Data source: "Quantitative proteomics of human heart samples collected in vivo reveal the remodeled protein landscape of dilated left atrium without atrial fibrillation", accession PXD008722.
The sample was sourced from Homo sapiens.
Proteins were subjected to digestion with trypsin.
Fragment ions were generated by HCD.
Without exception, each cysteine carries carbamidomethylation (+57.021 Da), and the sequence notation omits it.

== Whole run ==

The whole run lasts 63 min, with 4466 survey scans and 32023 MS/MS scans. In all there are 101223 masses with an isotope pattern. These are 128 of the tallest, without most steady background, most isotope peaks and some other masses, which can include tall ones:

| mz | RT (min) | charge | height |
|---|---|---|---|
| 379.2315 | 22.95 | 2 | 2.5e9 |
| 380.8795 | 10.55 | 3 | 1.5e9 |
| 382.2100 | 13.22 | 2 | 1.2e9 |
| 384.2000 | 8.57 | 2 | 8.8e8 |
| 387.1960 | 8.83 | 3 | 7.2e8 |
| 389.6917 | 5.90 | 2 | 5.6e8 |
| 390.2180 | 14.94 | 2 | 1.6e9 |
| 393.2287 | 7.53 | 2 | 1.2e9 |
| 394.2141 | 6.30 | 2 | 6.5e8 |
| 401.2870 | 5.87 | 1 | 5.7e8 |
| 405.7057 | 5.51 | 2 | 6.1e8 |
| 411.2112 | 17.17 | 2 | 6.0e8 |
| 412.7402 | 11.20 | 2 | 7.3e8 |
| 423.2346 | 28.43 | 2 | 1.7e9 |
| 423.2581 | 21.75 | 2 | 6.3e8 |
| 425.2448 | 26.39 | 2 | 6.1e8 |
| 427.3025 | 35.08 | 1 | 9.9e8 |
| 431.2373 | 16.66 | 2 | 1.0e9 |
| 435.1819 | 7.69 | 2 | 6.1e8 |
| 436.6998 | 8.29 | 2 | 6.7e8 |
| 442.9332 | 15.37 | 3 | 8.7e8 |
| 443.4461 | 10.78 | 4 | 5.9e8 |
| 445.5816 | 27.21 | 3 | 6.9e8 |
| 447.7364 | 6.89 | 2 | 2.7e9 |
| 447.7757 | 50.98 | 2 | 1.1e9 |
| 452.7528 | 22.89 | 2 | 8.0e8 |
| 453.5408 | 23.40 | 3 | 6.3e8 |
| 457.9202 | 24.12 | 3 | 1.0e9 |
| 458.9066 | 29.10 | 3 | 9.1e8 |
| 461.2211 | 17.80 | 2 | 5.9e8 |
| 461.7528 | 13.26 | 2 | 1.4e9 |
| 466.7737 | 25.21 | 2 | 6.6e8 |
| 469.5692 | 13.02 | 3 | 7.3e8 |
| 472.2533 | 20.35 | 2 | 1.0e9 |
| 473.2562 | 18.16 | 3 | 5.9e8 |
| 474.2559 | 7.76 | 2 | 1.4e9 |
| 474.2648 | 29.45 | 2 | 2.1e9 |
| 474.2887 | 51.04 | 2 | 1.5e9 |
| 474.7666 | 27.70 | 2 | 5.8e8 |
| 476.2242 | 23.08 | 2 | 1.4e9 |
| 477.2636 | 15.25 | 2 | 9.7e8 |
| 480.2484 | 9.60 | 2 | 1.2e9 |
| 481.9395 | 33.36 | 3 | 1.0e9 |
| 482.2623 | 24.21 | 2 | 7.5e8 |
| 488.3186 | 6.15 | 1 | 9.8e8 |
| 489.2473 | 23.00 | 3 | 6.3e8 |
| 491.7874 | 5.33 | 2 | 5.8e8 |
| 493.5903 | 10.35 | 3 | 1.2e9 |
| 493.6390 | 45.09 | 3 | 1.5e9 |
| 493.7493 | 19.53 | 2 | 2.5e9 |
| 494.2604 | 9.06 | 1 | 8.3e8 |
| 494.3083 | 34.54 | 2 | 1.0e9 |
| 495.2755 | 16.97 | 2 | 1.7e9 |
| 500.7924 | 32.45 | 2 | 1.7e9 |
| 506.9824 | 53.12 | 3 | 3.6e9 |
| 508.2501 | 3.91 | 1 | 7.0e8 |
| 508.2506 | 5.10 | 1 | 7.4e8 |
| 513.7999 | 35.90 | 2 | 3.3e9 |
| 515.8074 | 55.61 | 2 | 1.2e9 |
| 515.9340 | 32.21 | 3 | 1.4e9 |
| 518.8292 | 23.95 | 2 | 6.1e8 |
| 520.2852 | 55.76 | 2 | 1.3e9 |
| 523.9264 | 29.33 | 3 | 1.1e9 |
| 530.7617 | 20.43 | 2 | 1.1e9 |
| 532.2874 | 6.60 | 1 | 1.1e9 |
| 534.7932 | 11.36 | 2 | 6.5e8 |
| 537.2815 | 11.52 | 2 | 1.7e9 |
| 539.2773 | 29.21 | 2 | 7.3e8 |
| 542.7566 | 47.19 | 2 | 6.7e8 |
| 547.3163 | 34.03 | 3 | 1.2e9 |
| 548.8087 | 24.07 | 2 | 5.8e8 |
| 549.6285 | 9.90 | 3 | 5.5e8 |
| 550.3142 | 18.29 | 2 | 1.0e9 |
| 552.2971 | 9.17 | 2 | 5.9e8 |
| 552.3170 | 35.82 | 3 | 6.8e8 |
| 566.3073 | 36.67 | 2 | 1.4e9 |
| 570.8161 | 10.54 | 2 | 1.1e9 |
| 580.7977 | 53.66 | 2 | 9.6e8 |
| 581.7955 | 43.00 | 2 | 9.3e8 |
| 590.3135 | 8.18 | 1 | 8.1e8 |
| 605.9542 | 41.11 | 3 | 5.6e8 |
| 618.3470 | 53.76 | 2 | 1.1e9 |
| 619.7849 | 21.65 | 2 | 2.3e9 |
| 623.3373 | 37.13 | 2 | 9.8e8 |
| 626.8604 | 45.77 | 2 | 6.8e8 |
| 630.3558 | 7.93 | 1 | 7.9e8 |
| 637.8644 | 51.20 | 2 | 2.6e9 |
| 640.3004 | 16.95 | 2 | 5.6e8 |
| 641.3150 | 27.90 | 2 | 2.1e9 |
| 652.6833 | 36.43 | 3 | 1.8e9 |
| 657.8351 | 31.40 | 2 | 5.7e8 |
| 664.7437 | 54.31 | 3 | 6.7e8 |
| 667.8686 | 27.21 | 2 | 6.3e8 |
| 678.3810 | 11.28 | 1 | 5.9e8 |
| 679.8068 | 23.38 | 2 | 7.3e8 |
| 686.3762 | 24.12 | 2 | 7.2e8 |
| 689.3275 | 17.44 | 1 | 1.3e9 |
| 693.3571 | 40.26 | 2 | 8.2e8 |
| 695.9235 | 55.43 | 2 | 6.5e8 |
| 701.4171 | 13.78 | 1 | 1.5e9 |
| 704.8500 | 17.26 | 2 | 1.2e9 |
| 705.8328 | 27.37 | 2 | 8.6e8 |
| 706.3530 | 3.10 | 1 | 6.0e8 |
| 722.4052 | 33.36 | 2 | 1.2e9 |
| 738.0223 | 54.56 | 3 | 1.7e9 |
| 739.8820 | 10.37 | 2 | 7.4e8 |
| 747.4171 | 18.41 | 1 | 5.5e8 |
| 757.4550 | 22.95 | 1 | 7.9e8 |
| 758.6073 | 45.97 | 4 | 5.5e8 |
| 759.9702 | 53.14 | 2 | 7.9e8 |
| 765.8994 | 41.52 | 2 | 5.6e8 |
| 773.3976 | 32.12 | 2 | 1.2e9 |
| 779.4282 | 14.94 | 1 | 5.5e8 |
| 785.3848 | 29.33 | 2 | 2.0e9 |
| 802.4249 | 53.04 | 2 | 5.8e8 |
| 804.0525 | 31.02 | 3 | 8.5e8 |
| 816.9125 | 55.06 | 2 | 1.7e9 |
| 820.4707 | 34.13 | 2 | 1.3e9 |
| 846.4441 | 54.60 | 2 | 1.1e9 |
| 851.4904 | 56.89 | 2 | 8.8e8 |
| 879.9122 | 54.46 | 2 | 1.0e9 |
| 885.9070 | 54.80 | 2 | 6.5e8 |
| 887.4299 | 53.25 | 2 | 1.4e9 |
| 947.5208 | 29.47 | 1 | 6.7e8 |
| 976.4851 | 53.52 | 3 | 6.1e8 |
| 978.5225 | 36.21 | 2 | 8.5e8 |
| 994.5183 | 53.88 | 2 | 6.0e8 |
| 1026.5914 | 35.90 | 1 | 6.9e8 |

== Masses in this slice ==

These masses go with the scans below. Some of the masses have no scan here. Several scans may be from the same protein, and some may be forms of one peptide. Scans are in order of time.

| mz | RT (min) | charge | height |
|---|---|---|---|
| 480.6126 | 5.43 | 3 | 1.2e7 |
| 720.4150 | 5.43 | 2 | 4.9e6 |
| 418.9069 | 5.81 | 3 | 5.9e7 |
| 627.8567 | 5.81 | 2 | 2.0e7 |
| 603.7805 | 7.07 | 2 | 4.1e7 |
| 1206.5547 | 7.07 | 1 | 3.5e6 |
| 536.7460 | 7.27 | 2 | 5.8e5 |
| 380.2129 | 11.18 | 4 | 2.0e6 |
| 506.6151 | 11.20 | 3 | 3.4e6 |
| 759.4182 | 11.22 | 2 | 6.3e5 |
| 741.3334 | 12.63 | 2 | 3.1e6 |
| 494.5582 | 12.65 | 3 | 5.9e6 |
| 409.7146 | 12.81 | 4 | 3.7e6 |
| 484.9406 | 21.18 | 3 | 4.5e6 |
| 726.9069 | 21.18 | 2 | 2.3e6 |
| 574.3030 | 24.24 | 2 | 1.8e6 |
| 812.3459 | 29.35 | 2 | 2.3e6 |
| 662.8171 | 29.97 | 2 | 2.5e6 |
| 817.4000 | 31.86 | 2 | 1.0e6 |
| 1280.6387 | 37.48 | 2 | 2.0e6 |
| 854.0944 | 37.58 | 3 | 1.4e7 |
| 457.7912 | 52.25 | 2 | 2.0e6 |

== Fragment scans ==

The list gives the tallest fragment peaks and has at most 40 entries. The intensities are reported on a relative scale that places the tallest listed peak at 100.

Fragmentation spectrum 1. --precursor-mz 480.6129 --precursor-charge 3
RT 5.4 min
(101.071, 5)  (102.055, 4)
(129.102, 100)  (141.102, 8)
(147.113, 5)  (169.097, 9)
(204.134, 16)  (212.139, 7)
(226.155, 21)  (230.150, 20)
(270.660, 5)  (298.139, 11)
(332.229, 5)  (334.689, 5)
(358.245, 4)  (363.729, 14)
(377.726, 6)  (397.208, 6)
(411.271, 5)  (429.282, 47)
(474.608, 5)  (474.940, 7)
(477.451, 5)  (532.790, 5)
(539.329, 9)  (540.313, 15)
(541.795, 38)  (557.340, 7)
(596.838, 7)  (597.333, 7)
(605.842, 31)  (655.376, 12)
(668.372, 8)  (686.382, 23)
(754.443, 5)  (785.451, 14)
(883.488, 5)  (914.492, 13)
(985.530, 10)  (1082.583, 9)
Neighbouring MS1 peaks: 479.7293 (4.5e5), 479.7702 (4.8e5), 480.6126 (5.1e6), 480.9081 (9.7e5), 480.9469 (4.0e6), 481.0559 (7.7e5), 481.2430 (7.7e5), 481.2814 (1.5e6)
Explained peaks:
y1+ +K 147.11
y2+ +G 204.13
y3+ +K 332.23
y4+ +P 429.28
y5+ +Q 557.34
y6+ +E 686.38
y7+ +V 785.45
y8+ +E 914.49
y9+ +A 985.53
y10+ +P 1082.58
y10++ 541.80
y11++ +K 605.84
b2+ +TK 230.15
b3+ +K 358.25
b6+ +PAE 655.38
b7+ +V 754.44
b7++ 377.73
b8+ +E 883.49
y1-H2O+ 129.10
y4-H2O+ 411.27
y5-NH3+ 540.31
y5-NH3++ 270.66
y6-H2O+ 668.37
y6-H2O++ 334.69
y10-H2O++ 532.79
y11-H2O++ 596.84
y11-NH3++ 597.33
b2-H2O+ 212.14
prec-H2O+++ 474.61
prec-NH3+++ 474.94
int(PA-CO) 141.10
int(PA) 169.10
int(KP) 226.16
int(PAE) 298.14
int(PAEV) 397.21
Q immonium 101.07
E immonium 102.06
Possible sequences:
  TKKPAEVEQPKGK (99%)
From: Triadin (TRDN, Q13061)

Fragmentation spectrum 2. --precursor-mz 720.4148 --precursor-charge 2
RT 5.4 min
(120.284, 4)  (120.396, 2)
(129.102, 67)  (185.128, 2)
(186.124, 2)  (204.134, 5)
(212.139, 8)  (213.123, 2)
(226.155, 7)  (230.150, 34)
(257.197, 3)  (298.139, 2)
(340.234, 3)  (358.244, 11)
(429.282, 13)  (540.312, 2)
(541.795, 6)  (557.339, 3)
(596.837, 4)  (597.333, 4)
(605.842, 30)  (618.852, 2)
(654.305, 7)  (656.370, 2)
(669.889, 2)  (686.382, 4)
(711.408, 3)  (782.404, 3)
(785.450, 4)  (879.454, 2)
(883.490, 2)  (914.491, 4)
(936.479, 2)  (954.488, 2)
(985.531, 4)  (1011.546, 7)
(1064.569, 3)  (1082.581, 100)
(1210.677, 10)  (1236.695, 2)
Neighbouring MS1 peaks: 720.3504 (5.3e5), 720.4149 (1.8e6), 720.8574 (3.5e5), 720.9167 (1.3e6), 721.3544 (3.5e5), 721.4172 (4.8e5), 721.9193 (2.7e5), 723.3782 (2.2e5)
The same neutral mass as scan 1, at another charge and at about the same time. Shared peaks include that scan's y5+, y6+, y7+, y8+, y9+, y10+, y10++ and y11++.
Explained peaks:
y2+ +GK 204.13
y4+ +PK 429.28
y5+ +Q 557.34
y6+ +E 686.38
y7+ +V 785.45
y8+ +E 914.49
y9+ +A 985.53
y10+ +P 1082.58
y10++ 541.80
y11+ +K 1210.68
y11++ 605.84
y12++ +K 669.89
b2+ +TK 230.15
b3+ +K 358.24
b8+ 883.49
b9+ +Q 1011.55
b11+ +PK 1236.70
b11++ 618.85
y1-H2O+ 129.10
y2-H2O+ 186.12
y5-NH3+ 540.31
y10-H2O+ 1064.57
y11-H2O++ 596.84
y11-NH3++ 597.33
b2-H2O+ 212.14
b2-NH3+ 213.12
b3-H2O+ 340.23
prec-H2O++ 711.41
int(KP) 226.16
int(KK) 257.20
int(PAE) 298.14
int(PAEVEQ) 654.31
Possible sequences:
  TKKPAEVEQPKGK (99%)
From: Triadin (TRDN, Q13061)

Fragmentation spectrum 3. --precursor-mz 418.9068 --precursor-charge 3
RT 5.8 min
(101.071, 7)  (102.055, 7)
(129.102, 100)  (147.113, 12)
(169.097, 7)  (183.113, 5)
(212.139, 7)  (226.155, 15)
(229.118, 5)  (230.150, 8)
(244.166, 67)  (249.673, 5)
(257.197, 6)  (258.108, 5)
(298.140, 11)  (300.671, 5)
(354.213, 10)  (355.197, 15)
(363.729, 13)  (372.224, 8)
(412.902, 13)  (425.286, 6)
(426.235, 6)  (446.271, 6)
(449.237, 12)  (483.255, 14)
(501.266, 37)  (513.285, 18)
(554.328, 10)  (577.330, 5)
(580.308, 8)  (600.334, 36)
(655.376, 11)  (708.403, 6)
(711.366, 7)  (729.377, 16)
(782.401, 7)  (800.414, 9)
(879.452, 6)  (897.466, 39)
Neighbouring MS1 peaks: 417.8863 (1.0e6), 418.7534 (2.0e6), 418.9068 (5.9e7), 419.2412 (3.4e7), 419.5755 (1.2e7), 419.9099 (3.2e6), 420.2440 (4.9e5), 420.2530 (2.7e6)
Against scan 2, the neutral mass is about 185.12 Da lighter. Recurring here: that scan's b2+. Shifted by that mass: that scan's y4+ to 244.17 (y2+ here), y5+ to 372.22 (y3+ here), y6+ to 501.27 (y4+ here), y7+ to 600.33 (y5+ here), y8+ to 729.38 (y6+ here).
Explained peaks:
y1+ +K 147.11
y2+ +P 244.17
y3+ +Q 372.22
y4+ +E 501.27
y5+ +V 600.33
y5++ 300.67
y6+ +E 729.38
y7+ +A 800.41
y8+ +P 897.47
y8++ 449.24
y9++ +K 513.29
y10++ +K 577.33
b2+ +TK 230.15
b6+ 655.38
y1-H2O+ 129.10
y2-H2O+ 226.16
y3-H2O+ 354.21
y3-NH3+ 355.20
y4-H2O+ 483.26
y6-H2O+ 711.37
y7-H2O+ 782.40
y8-H2O+ 879.45
b2-H2O+ 212.14
prec-H2O+++ 412.90
int(PA) 169.10
int(EV) 229.12
int(KK) 257.20
int(EQ) 258.11
int(PAE) 298.14
int(KKPA) 425.29
int(KPAE) 426.24
Q immonium 101.07
E immonium 102.06
Possible sequences:
  TKKPAEVEQPK (99%)
From: Triadin (TRDN, Q13061)

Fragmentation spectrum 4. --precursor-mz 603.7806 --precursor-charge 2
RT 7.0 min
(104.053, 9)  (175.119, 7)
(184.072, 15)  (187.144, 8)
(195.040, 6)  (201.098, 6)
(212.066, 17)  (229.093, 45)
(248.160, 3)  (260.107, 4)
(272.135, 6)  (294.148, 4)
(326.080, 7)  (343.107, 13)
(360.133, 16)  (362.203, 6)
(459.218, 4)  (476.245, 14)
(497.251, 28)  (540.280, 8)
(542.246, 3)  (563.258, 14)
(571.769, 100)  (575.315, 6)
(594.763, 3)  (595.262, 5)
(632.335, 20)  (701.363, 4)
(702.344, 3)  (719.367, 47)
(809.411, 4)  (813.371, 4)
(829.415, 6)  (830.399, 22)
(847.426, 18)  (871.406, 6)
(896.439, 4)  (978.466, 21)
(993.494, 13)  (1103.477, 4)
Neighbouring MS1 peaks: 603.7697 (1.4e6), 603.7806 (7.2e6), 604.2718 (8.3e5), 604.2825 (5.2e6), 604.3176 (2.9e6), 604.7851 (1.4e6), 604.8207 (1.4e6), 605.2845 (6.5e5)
Explained peaks:
y2+ +TK 248.16
y3+ +N 362.20
y4+ +N 476.25
y5+ +V 575.32
y6+ +G 632.34
y7+ +S 719.37
y8+ +Q 847.43
y9+ +M 978.47
b2+ +NN 229.09
b3+ +M 360.13
y4-NH3+ 459.22
y7-H2O+ 701.36
y7-NH3+ 702.34
y8-H2O+ 829.42
y8-NH3+ 830.40
b2-NH3+ 212.07
b3-NH3+ 343.11
a2+ 201.10
prec-NH3++ 595.26
int(MQ) 260.11
M immonium 104.05
Possible sequences:
  NNMQSGVNNTK (99%)
From: NADH dehydrogenase [ubiquinone] iron-sulfur protein 4, mitochondrial (NDUFS4, O43181)

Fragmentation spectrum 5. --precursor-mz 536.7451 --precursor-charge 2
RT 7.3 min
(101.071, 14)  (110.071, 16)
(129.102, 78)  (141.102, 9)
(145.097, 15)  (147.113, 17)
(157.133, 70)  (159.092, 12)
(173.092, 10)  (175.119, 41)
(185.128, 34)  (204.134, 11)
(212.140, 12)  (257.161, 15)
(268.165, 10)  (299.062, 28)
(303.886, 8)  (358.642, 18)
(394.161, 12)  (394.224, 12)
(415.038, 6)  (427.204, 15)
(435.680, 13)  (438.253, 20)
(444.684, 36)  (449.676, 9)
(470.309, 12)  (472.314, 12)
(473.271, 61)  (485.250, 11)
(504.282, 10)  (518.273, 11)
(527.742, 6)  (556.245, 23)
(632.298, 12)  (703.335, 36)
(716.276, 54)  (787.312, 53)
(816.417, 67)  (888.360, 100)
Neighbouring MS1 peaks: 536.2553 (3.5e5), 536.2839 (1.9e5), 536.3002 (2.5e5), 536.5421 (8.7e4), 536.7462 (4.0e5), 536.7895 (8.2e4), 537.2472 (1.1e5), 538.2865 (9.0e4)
Explained peaks:
y1+ +R 175.12
y3+ +HD 427.20
y4+ +E 556.25
y5+ +C 716.28
y5++ 358.64
y6+ +A 787.31
y6++ 394.16
y7+ +T 888.36
y7++ 444.68
b2+ +AL 185.13
y7-H2O++ 435.68
b3-H2O+ 268.17
a2+ 157.13
prec-H2O++ 527.74
int(TA-CO) 145.10
int(TA) 173.09
H immonium 110.07
Possible sequences:
  ALTACEHDR (99%)
From: Rootletin (CROCC, Q5TZA2)

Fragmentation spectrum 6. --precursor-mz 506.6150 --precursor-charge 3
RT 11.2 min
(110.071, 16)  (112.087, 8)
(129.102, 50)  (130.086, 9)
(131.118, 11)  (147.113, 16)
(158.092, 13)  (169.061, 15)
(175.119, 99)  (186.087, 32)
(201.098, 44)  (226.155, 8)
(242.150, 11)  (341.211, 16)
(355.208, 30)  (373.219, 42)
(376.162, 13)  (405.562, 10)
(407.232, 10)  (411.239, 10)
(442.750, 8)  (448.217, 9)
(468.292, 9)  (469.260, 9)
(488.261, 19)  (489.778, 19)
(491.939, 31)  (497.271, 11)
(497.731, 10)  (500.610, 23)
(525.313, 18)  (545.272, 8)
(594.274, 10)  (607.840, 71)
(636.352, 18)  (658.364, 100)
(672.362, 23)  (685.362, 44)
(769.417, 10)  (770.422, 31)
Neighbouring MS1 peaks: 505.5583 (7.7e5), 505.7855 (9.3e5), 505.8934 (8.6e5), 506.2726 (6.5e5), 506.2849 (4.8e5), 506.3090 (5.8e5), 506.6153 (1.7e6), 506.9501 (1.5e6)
Explained peaks:
y1+ +R 175.12
y4+ +PPV 468.29
y5+ +G 525.31
y6++ +R 341.21
y9++ +PAE 489.78
y11+++ +PR 411.24
b2+ +GQ 186.09
b13++ 672.36
y11-NH3++ 607.84
y12-NH3++ 658.36
b2-NH3+ 169.06
b9-H2O++ 488.26
a2+ 158.09
prec-H2O+++ 500.61
int(TPR) 355.21
R-NH3 immonium 112.09
Possible sequences:
  GQTPRPAERGPPVR (90%)
From: Neudesin (NENF, Q9UMX5)

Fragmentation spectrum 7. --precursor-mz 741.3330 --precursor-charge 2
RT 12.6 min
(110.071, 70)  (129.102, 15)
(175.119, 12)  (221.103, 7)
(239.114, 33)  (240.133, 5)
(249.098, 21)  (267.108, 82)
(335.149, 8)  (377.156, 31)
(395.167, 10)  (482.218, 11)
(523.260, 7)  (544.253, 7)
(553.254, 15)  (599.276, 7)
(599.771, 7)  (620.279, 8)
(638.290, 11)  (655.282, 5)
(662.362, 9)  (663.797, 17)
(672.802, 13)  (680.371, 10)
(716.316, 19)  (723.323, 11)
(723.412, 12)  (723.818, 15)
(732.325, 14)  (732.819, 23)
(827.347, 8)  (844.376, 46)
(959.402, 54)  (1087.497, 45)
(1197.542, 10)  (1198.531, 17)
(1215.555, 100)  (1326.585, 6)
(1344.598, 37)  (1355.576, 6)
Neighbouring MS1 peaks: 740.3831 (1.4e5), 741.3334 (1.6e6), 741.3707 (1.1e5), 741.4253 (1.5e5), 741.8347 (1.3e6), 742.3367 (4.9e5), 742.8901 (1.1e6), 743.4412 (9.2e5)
Explained peaks:
y1+ +R 175.12
y2+ +C 335.15
y3+ +F 482.22
y4+ +A 553.25
y5+ +Y 716.32
y6+ +Q 844.38
y7+ +D 959.40
y8+ +K 1087.50
y8++ 544.25
y9+ +Q 1215.56
y10+ +E 1344.60
y10++ 672.80
b2+ +HE 267.11
b3+ +Q 395.17
b4+ +K 523.26
b5+ +D 638.29
y6-NH3+ 827.35
y9-H2O+ 1197.54
y9-NH3+ 1198.53
y9-H2O++ 599.28
y9-NH3++ 599.77
y10-H2O+ 1326.59
y10-H2O++ 663.80
b2-H2O+ 249.10
b3-H2O+ 377.16
b5-H2O+ 620.28
a2+ 239.11
prec-H2O++ 732.33
prec-NH3++ 732.82
H immonium 110.07
Possible sequences:
  HEQKDQYAFCR (99%)
From: Triadin (TRDN, Q13061)

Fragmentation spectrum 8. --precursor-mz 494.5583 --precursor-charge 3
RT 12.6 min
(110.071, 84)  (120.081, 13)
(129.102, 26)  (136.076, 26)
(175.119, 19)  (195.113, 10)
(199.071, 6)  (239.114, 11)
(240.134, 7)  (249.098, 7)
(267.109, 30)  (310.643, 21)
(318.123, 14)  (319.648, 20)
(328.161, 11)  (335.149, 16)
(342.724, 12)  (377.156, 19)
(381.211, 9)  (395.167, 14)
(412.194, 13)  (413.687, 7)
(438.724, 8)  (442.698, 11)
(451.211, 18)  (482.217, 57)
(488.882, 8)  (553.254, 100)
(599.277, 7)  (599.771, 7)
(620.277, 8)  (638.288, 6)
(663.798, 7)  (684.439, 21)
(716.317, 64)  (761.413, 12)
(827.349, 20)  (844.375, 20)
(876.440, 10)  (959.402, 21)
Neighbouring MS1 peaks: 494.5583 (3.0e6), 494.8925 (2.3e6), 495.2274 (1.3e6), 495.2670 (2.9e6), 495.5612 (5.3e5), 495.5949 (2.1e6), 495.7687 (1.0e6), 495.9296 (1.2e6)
Same neutral mass as scan 7, at another charge and at about the same time. The peaks in common include that scan's b5+, y1+, y2+, y3+, y4+, y5+, y6+ and y7+.
Explained peaks:
y1+ +R 175.12
y2+ +C 335.15
y3+ +F 482.22
y4+ +A 553.25
y5+ +Y 716.32
y6+ +Q 844.38
y7+ +D 959.40
b2+ +HE 267.11
b3+ +Q 395.17
b5+ +KD 638.29
b5++ 319.65
y2-NH3+ 318.12
y6-NH3+ 827.35
y9-H2O++ 599.28
y9-NH3++ 599.77
y10-H2O++ 663.80
b2-H2O+ 249.10
b3-H2O+ 377.16
b5-H2O+ 620.28
b5-H2O++ 310.64
a2+ 239.11
prec-NH3+++ 488.88
H immonium 110.07
F immonium 120.08
Y immonium 136.08
Possible sequences:
  HEQKDQYAFCR (99%)
From: Triadin (TRDN, Q13061)

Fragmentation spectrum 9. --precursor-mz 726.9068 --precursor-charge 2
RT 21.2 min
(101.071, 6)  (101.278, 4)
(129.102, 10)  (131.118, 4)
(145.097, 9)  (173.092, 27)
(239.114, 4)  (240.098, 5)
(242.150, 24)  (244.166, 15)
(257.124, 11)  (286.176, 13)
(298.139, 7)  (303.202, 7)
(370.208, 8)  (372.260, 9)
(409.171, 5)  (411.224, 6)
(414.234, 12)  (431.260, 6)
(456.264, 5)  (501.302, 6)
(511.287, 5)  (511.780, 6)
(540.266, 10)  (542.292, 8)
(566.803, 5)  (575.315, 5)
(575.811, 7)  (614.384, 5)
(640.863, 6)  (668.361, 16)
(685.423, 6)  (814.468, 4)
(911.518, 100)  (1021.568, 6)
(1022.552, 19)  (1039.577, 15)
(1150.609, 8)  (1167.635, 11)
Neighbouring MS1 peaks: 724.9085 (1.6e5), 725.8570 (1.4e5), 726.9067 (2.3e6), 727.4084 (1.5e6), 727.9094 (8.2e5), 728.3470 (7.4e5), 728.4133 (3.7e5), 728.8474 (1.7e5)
Explained peaks:
y2+ +PK 244.17
y3+ +K 372.26
y4+ +E 501.30
y5+ +I 614.38
y6+ +A 685.42
y7+ +E 814.47
y8+ +P 911.52
y8++ 456.26
y9+ +Q 1039.58
y10+ +Q 1167.64
y11++ +L 640.86
b2+ +TA 173.09
b3+ +L 286.18
b4+ +Q 414.23
b5+ +Q 542.29
y1-H2O+ 129.10
y9-H2O+ 1021.57
y9-NH3+ 1022.55
y9-H2O++ 511.29
y9-NH3++ 511.78
y10-NH3+ 1150.61
y10-H2O++ 575.32
y10-NH3++ 575.81
a2+ 145.10
int(LQ) 242.15
int(QQ) 257.12
int(PEA) 298.14
int(LQQ) 370.21
int(PEAI) 411.22
int(PEAIE) 540.27
int(PEAIEK) 668.36
Q immonium 101.07
Possible sequences:
  TALQQPEAIEKPK (99%)
From: Dual specificity calcium/calmodulin-dependent 3',5'-cyclic nucleotide phosphodiesterase 1C (PDE1C, Q14123)

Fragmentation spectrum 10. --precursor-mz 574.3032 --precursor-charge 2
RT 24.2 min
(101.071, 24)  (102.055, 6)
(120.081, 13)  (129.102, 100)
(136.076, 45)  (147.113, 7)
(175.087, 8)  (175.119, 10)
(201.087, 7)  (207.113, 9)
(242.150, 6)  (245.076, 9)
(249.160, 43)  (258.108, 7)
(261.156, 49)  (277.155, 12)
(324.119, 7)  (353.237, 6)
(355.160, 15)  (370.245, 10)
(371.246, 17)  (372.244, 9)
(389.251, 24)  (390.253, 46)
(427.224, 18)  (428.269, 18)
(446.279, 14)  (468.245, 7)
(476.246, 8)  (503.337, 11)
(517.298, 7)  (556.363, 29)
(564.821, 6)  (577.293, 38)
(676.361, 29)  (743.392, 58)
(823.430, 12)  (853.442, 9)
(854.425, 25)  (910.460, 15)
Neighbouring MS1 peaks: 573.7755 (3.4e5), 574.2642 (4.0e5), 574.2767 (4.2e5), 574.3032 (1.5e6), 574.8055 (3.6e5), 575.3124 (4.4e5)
Explained peaks:
y1+ +K 147.11
y4+ +QIE 517.30
y6+ +PE 743.39
b2+ +YL 277.16
y1-H2O+ 129.10
y7-H2O+ 853.44
y7-H2O++ 427.22
b7-H2O+ 854.43
a2+ 249.16
int(QPE) 355.16
int(LQPE) 468.25
Q immonium 101.07
E immonium 102.06
Y immonium 136.08
Possible sequences:
  YLQPEQIEK (70%)
From: Dual specificity calcium/calmodulin-dependent 3',5'-cyclic nucleotide phosphodiesterase 1C (PDE1C, Q14123), if the peptide is right

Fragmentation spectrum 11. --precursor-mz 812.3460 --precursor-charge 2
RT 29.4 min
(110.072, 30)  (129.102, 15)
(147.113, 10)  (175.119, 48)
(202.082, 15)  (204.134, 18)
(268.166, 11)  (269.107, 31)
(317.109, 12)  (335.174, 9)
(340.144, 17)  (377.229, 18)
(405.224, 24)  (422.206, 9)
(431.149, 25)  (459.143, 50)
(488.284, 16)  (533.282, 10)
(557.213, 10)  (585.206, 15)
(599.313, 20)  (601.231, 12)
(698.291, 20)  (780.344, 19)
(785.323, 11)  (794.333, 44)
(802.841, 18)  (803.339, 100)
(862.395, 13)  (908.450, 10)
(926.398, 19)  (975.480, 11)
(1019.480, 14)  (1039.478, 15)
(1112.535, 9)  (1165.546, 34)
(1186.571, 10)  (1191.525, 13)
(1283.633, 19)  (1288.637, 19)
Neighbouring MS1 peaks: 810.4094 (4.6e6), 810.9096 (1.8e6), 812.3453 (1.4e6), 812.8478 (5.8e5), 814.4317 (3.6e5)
Explained peaks:
y1+ +K 147.11
y2+ +G 204.13
y3+ +M 335.17
y4+ +S 422.21
y9+ 1039.48
b2+ +NS 202.08
b3+ +D 317.11
b5+ +MH 585.21
b6+ +L 698.29
b8+ +LD 926.40
y1-H2O+ 129.10
y8-CH4SO+ 862.40
y9-CH4SO+ 975.48
y10-CH4SO+ 1112.54
a5+ 557.21
prec-CH4SO++ 780.34
prec-H2O++ 803.34
H immonium 110.07
Possible sequences:
  NSDMHLLDM(+15.99)ESMGK (99%)
From: Rab GTPase-activating protein 1-like (RABGAP1L, Q5R372)

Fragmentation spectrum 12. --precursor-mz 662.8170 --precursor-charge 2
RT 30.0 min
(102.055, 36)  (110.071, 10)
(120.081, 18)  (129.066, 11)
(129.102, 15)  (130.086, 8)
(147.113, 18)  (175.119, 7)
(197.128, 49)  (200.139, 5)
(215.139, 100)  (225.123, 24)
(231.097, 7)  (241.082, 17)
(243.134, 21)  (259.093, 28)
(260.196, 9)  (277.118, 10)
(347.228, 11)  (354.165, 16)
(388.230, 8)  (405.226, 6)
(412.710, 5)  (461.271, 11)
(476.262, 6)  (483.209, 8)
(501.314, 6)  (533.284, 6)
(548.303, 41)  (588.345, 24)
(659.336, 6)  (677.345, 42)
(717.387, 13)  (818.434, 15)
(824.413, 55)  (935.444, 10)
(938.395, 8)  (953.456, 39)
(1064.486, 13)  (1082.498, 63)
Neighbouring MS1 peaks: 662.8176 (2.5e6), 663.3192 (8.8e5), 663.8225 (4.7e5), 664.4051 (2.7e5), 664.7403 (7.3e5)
Explained peaks:
y1+ +K 147.11
y2+ +L 260.20
y3+ +S 347.23
y4+ +N 461.27
y5+ +S 548.30
y6+ +E 677.35
y7+ +F 824.41
y7++ 412.71
y8+ +E 953.46
y9+ +E 1082.50
b2+ +EI 243.13
y1-H2O+ 129.10
y1-NH3+ 130.09
y6-H2O+ 659.34
y8-H2O+ 935.44
y9-H2O+ 1064.49
b2-H2O+ 225.12
b3-H2O+ 354.17
b4-H2O+ 483.21
a1+ 102.06
a2+ 215.14
int(EE-CO) 231.10
int(EE-H2O) 241.08
int(EE) 259.09
int(EF) 277.12
F immonium 120.08
Possible sequences:
  EIEEFESNSLK (99%)
From: Dual specificity calcium/calmodulin-dependent 3',5'-cyclic nucleotide phosphodiesterase 1C (PDE1C, Q14123)

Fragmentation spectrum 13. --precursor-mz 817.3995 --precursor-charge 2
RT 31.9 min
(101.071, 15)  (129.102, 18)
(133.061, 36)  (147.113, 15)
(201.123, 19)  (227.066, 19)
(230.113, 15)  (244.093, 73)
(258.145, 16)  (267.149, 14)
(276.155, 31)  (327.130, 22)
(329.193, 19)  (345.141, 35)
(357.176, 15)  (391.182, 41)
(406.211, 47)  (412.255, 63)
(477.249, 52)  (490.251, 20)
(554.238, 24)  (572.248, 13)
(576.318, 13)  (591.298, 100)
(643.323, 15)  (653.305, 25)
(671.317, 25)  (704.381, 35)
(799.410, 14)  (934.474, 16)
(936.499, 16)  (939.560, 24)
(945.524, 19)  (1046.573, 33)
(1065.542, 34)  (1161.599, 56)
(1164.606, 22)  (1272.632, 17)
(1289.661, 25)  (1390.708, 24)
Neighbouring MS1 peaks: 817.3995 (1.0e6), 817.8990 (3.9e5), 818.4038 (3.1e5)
Explained peaks:
y1+ +K 147.11
y2+ +E 276.16
y3+ +D 391.18
y4+ +V 490.25
y5+ +T 591.30
y6+ +I 704.38
y8+ +QL 945.52
y9+ +T 1046.57
y10+ +D 1161.60
y11+ +Q 1289.66
y12+ +T 1390.71
b2+ +DQ 244.09
b3+ +T 345.14
y1-H2O+ 129.10
y2-H2O+ 258.15
y11-NH3+ 1272.63
b2-NH3+ 227.07
b3-H2O+ 327.13
int(TV) 201.12
int(QT) 230.11
Q immonium 101.07
Possible sequences:
  DQTQDTQLITVDEK (99%)
From: NADH dehydrogenase [ubiquinone] iron-sulfur protein 4, mitochondrial (NDUFS4, O43181)

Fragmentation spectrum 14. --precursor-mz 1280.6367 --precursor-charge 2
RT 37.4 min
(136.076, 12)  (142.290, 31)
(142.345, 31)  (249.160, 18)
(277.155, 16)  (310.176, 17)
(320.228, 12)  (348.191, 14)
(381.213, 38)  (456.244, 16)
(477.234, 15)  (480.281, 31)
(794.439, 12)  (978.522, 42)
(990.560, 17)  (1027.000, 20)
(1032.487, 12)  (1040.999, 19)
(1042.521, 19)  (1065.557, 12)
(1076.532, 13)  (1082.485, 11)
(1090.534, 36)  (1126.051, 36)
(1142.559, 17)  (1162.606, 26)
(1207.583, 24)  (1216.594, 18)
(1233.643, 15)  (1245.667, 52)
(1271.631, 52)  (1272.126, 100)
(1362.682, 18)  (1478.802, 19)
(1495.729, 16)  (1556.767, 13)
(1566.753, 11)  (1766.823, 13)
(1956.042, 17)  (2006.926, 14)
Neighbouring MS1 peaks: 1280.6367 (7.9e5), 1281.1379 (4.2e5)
Explained peaks:
y2+ +YK 310.18
y3+ +A 381.21
y4+ +V 480.28
y7+ +NSL 794.44
y10+ +AAE 1065.56
y13+ +RKE 1478.80
y19++ 1042.52
y21++ +AE 1142.56
b2+ +YL 277.16
b3+ +A 348.19
b4+ +E 477.23
b10+ 1082.49
b13+ +RKE 1495.73
b14+ +A 1566.75
b16+ +AE 1766.82
b19++ +NSL 1041.00
b20++ +V 1090.53
b21++ +A 1126.05
b22++ +Y 1207.58
b19-NH3++ 1032.49
a2+ 249.16
prec-H2O++ 1271.63
prec-NH3++ 1272.13
Y immonium 136.08
Possible sequences:
  YLAEFATGNDRKEAAENSLVAYK (99%)
From: 14-3-3 protein epsilon (YWHAE, P62258)

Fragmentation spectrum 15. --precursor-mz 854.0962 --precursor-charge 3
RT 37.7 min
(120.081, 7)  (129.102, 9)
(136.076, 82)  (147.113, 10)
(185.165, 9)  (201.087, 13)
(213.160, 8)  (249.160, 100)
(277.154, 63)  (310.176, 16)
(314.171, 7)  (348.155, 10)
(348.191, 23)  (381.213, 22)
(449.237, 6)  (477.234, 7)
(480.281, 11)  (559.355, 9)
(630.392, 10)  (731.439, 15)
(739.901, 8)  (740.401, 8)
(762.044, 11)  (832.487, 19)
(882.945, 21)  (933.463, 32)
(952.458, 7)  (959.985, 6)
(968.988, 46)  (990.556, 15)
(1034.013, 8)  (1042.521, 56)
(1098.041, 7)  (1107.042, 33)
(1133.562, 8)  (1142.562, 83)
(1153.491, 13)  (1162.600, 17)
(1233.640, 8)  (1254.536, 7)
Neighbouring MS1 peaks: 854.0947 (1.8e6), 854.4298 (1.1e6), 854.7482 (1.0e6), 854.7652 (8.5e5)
Same neutral mass as scan 14, at another charge and at about the same time. The peaks in common include that scan's b2+, b3+, b4+, y2+, y3+, y4+, y19++ and y21++.
Explained peaks:
y1+ +K 147.11
y2+ +Y 310.18
y3+ +A 381.21
y4+ +V 480.28
y13++ 739.90
y16++ +GND 882.95
y17++ +T 933.46
y18++ +A 968.99
y19++ +F 1042.52
y20++ +E 1107.04
y21++ +A 1142.56
y21+++ 762.04
b2+ +YL 277.15
b3+ +A 348.19
b4+ +E 477.23
y1-H2O+ 129.10
y18-H2O++ 959.99
y19-NH3++ 1034.01
y20-H2O++ 1098.04
y21-H2O++ 1133.56
a2+ 249.16
a4+ 449.24
int(LV-CO) 185.17
int(AE) 201.09
int(LV) 213.16
int(LAE) 314.17
int(AEF) 348.16
F immonium 120.08
Y immonium 136.08
y13++ isotope 740.40
Possible sequences:
  YLAEFATGNDRKEAAENSLVAYK (99%)
From: 14-3-3 protein epsilon (YWHAE, P62258)

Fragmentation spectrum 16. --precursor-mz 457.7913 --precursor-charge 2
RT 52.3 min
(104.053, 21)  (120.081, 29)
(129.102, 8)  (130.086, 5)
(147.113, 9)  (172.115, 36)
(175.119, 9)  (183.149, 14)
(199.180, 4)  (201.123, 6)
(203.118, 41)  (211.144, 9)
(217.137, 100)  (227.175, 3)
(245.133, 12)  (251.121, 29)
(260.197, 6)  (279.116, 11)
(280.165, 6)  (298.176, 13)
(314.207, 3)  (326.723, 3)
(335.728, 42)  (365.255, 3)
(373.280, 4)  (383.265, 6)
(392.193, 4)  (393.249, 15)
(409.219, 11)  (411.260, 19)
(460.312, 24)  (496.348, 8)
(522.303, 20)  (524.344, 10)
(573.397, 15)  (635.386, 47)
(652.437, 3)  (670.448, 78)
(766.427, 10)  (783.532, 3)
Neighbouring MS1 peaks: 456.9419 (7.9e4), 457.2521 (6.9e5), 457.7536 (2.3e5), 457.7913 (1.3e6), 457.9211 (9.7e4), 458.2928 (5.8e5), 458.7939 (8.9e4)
Explained peaks:
y1+ +K 147.11
y2+ +L 260.20
y3+ +L 373.28
y4+ +S 460.31
y5+ +L 573.40
y6+ +P 670.45
y6++ 335.73
y7+ +L 783.53
b2+ +ML 245.13
y1-H2O+ 129.10
y1-NH3+ 130.09
y6-H2O+ 652.44
y6-H2O++ 326.72
y7-H2O++ 383.27
a2+ 217.14
int(LP-CO) 183.15
int(LL-CO) 199.18
int(LS) 201.12
int(LP) 211.14
int(LL) 227.18
int(PLS-H2O) 280.17
int(PLS) 298.18
int(LSL) 314.21
int(LPLS) 411.26
int(PLSLL) 524.34
M immonium 104.05
Possible sequences:
  MLPLSLLK (99%)
From: U6 snRNA-associated Sm-like protein LSm4 (LSM4, Q9Y4Z0)

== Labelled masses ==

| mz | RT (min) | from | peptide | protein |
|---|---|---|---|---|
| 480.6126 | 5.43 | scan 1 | TKKPAEVEQPKGK | TRDN |
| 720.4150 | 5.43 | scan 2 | TKKPAEVEQPKGK | TRDN |
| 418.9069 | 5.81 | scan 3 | TKKPAEVEQPK | TRDN |
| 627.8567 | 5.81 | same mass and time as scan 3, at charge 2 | TKKPAEVEQPK | TRDN |
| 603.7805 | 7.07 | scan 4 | NNMQSGVNNTK | NDUFS4 |
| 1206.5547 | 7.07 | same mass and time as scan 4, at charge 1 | NNMQSGVNNTK | NDUFS4 |
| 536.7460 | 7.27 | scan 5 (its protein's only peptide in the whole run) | ALTACEHDR | CROCC (rests on one peptide) |
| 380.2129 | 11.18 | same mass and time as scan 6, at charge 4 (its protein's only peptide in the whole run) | GQTPRPAERGPPVR | NENF (rests on one peptide) |
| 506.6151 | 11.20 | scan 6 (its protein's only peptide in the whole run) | GQTPRPAERGPPVR | NENF (rests on one peptide) |
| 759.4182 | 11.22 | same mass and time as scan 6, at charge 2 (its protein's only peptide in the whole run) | GQTPRPAERGPPVR | NENF (rests on one peptide) |
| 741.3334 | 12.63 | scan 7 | HEQKDQYAFCR | TRDN |
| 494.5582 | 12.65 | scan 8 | HEQKDQYAFCR | TRDN |
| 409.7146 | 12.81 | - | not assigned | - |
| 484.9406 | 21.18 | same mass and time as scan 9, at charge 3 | TALQQPEAIEKPK | PDE1C |
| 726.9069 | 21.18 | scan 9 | TALQQPEAIEKPK | PDE1C |
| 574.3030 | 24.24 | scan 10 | YLQPEQIEK (uncertain) | PDE1C, if the peptide is right |
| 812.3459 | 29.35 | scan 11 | NSDMHLLDM(+15.99)ESMGK | RABGAP1L |
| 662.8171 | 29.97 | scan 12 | EIEEFESNSLK | PDE1C |
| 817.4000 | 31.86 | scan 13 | DQTQDTQLITVDEK | NDUFS4 |
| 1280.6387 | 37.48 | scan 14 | YLAEFATGNDRKEAAENSLVAYK | YWHAE |
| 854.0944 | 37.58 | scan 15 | YLAEFATGNDRKEAAENSLVAYK | YWHAE |
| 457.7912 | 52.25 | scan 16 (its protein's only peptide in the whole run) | MLPLSLLK | LSM4 (rests on one peptide) |

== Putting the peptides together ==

- Scans 1, 2, 3, 7 and 8: 3 peptides of Triadin (TRDN, Q13061). These scans cover residues 261-271 and 383-395 of its 729 residues.
- Scans 4 and 13: 2 peptides of NADH dehydrogenase [ubiquinone] iron-sulfur protein 4, mitochondrial (NDUFS4, O43181). These scans cover residues 45-58 and 85-95 of its 175 residues.
- Scans 9 and 12: 2 peptides of Dual specificity calcium/calmodulin-dependent 3',5'-cyclic nucleotide phosphodiesterase 1C (PDE1C, Q14123). These scans cover residues 7-17 and 354-366 of its 709 residues. Scan 10 may belong here too.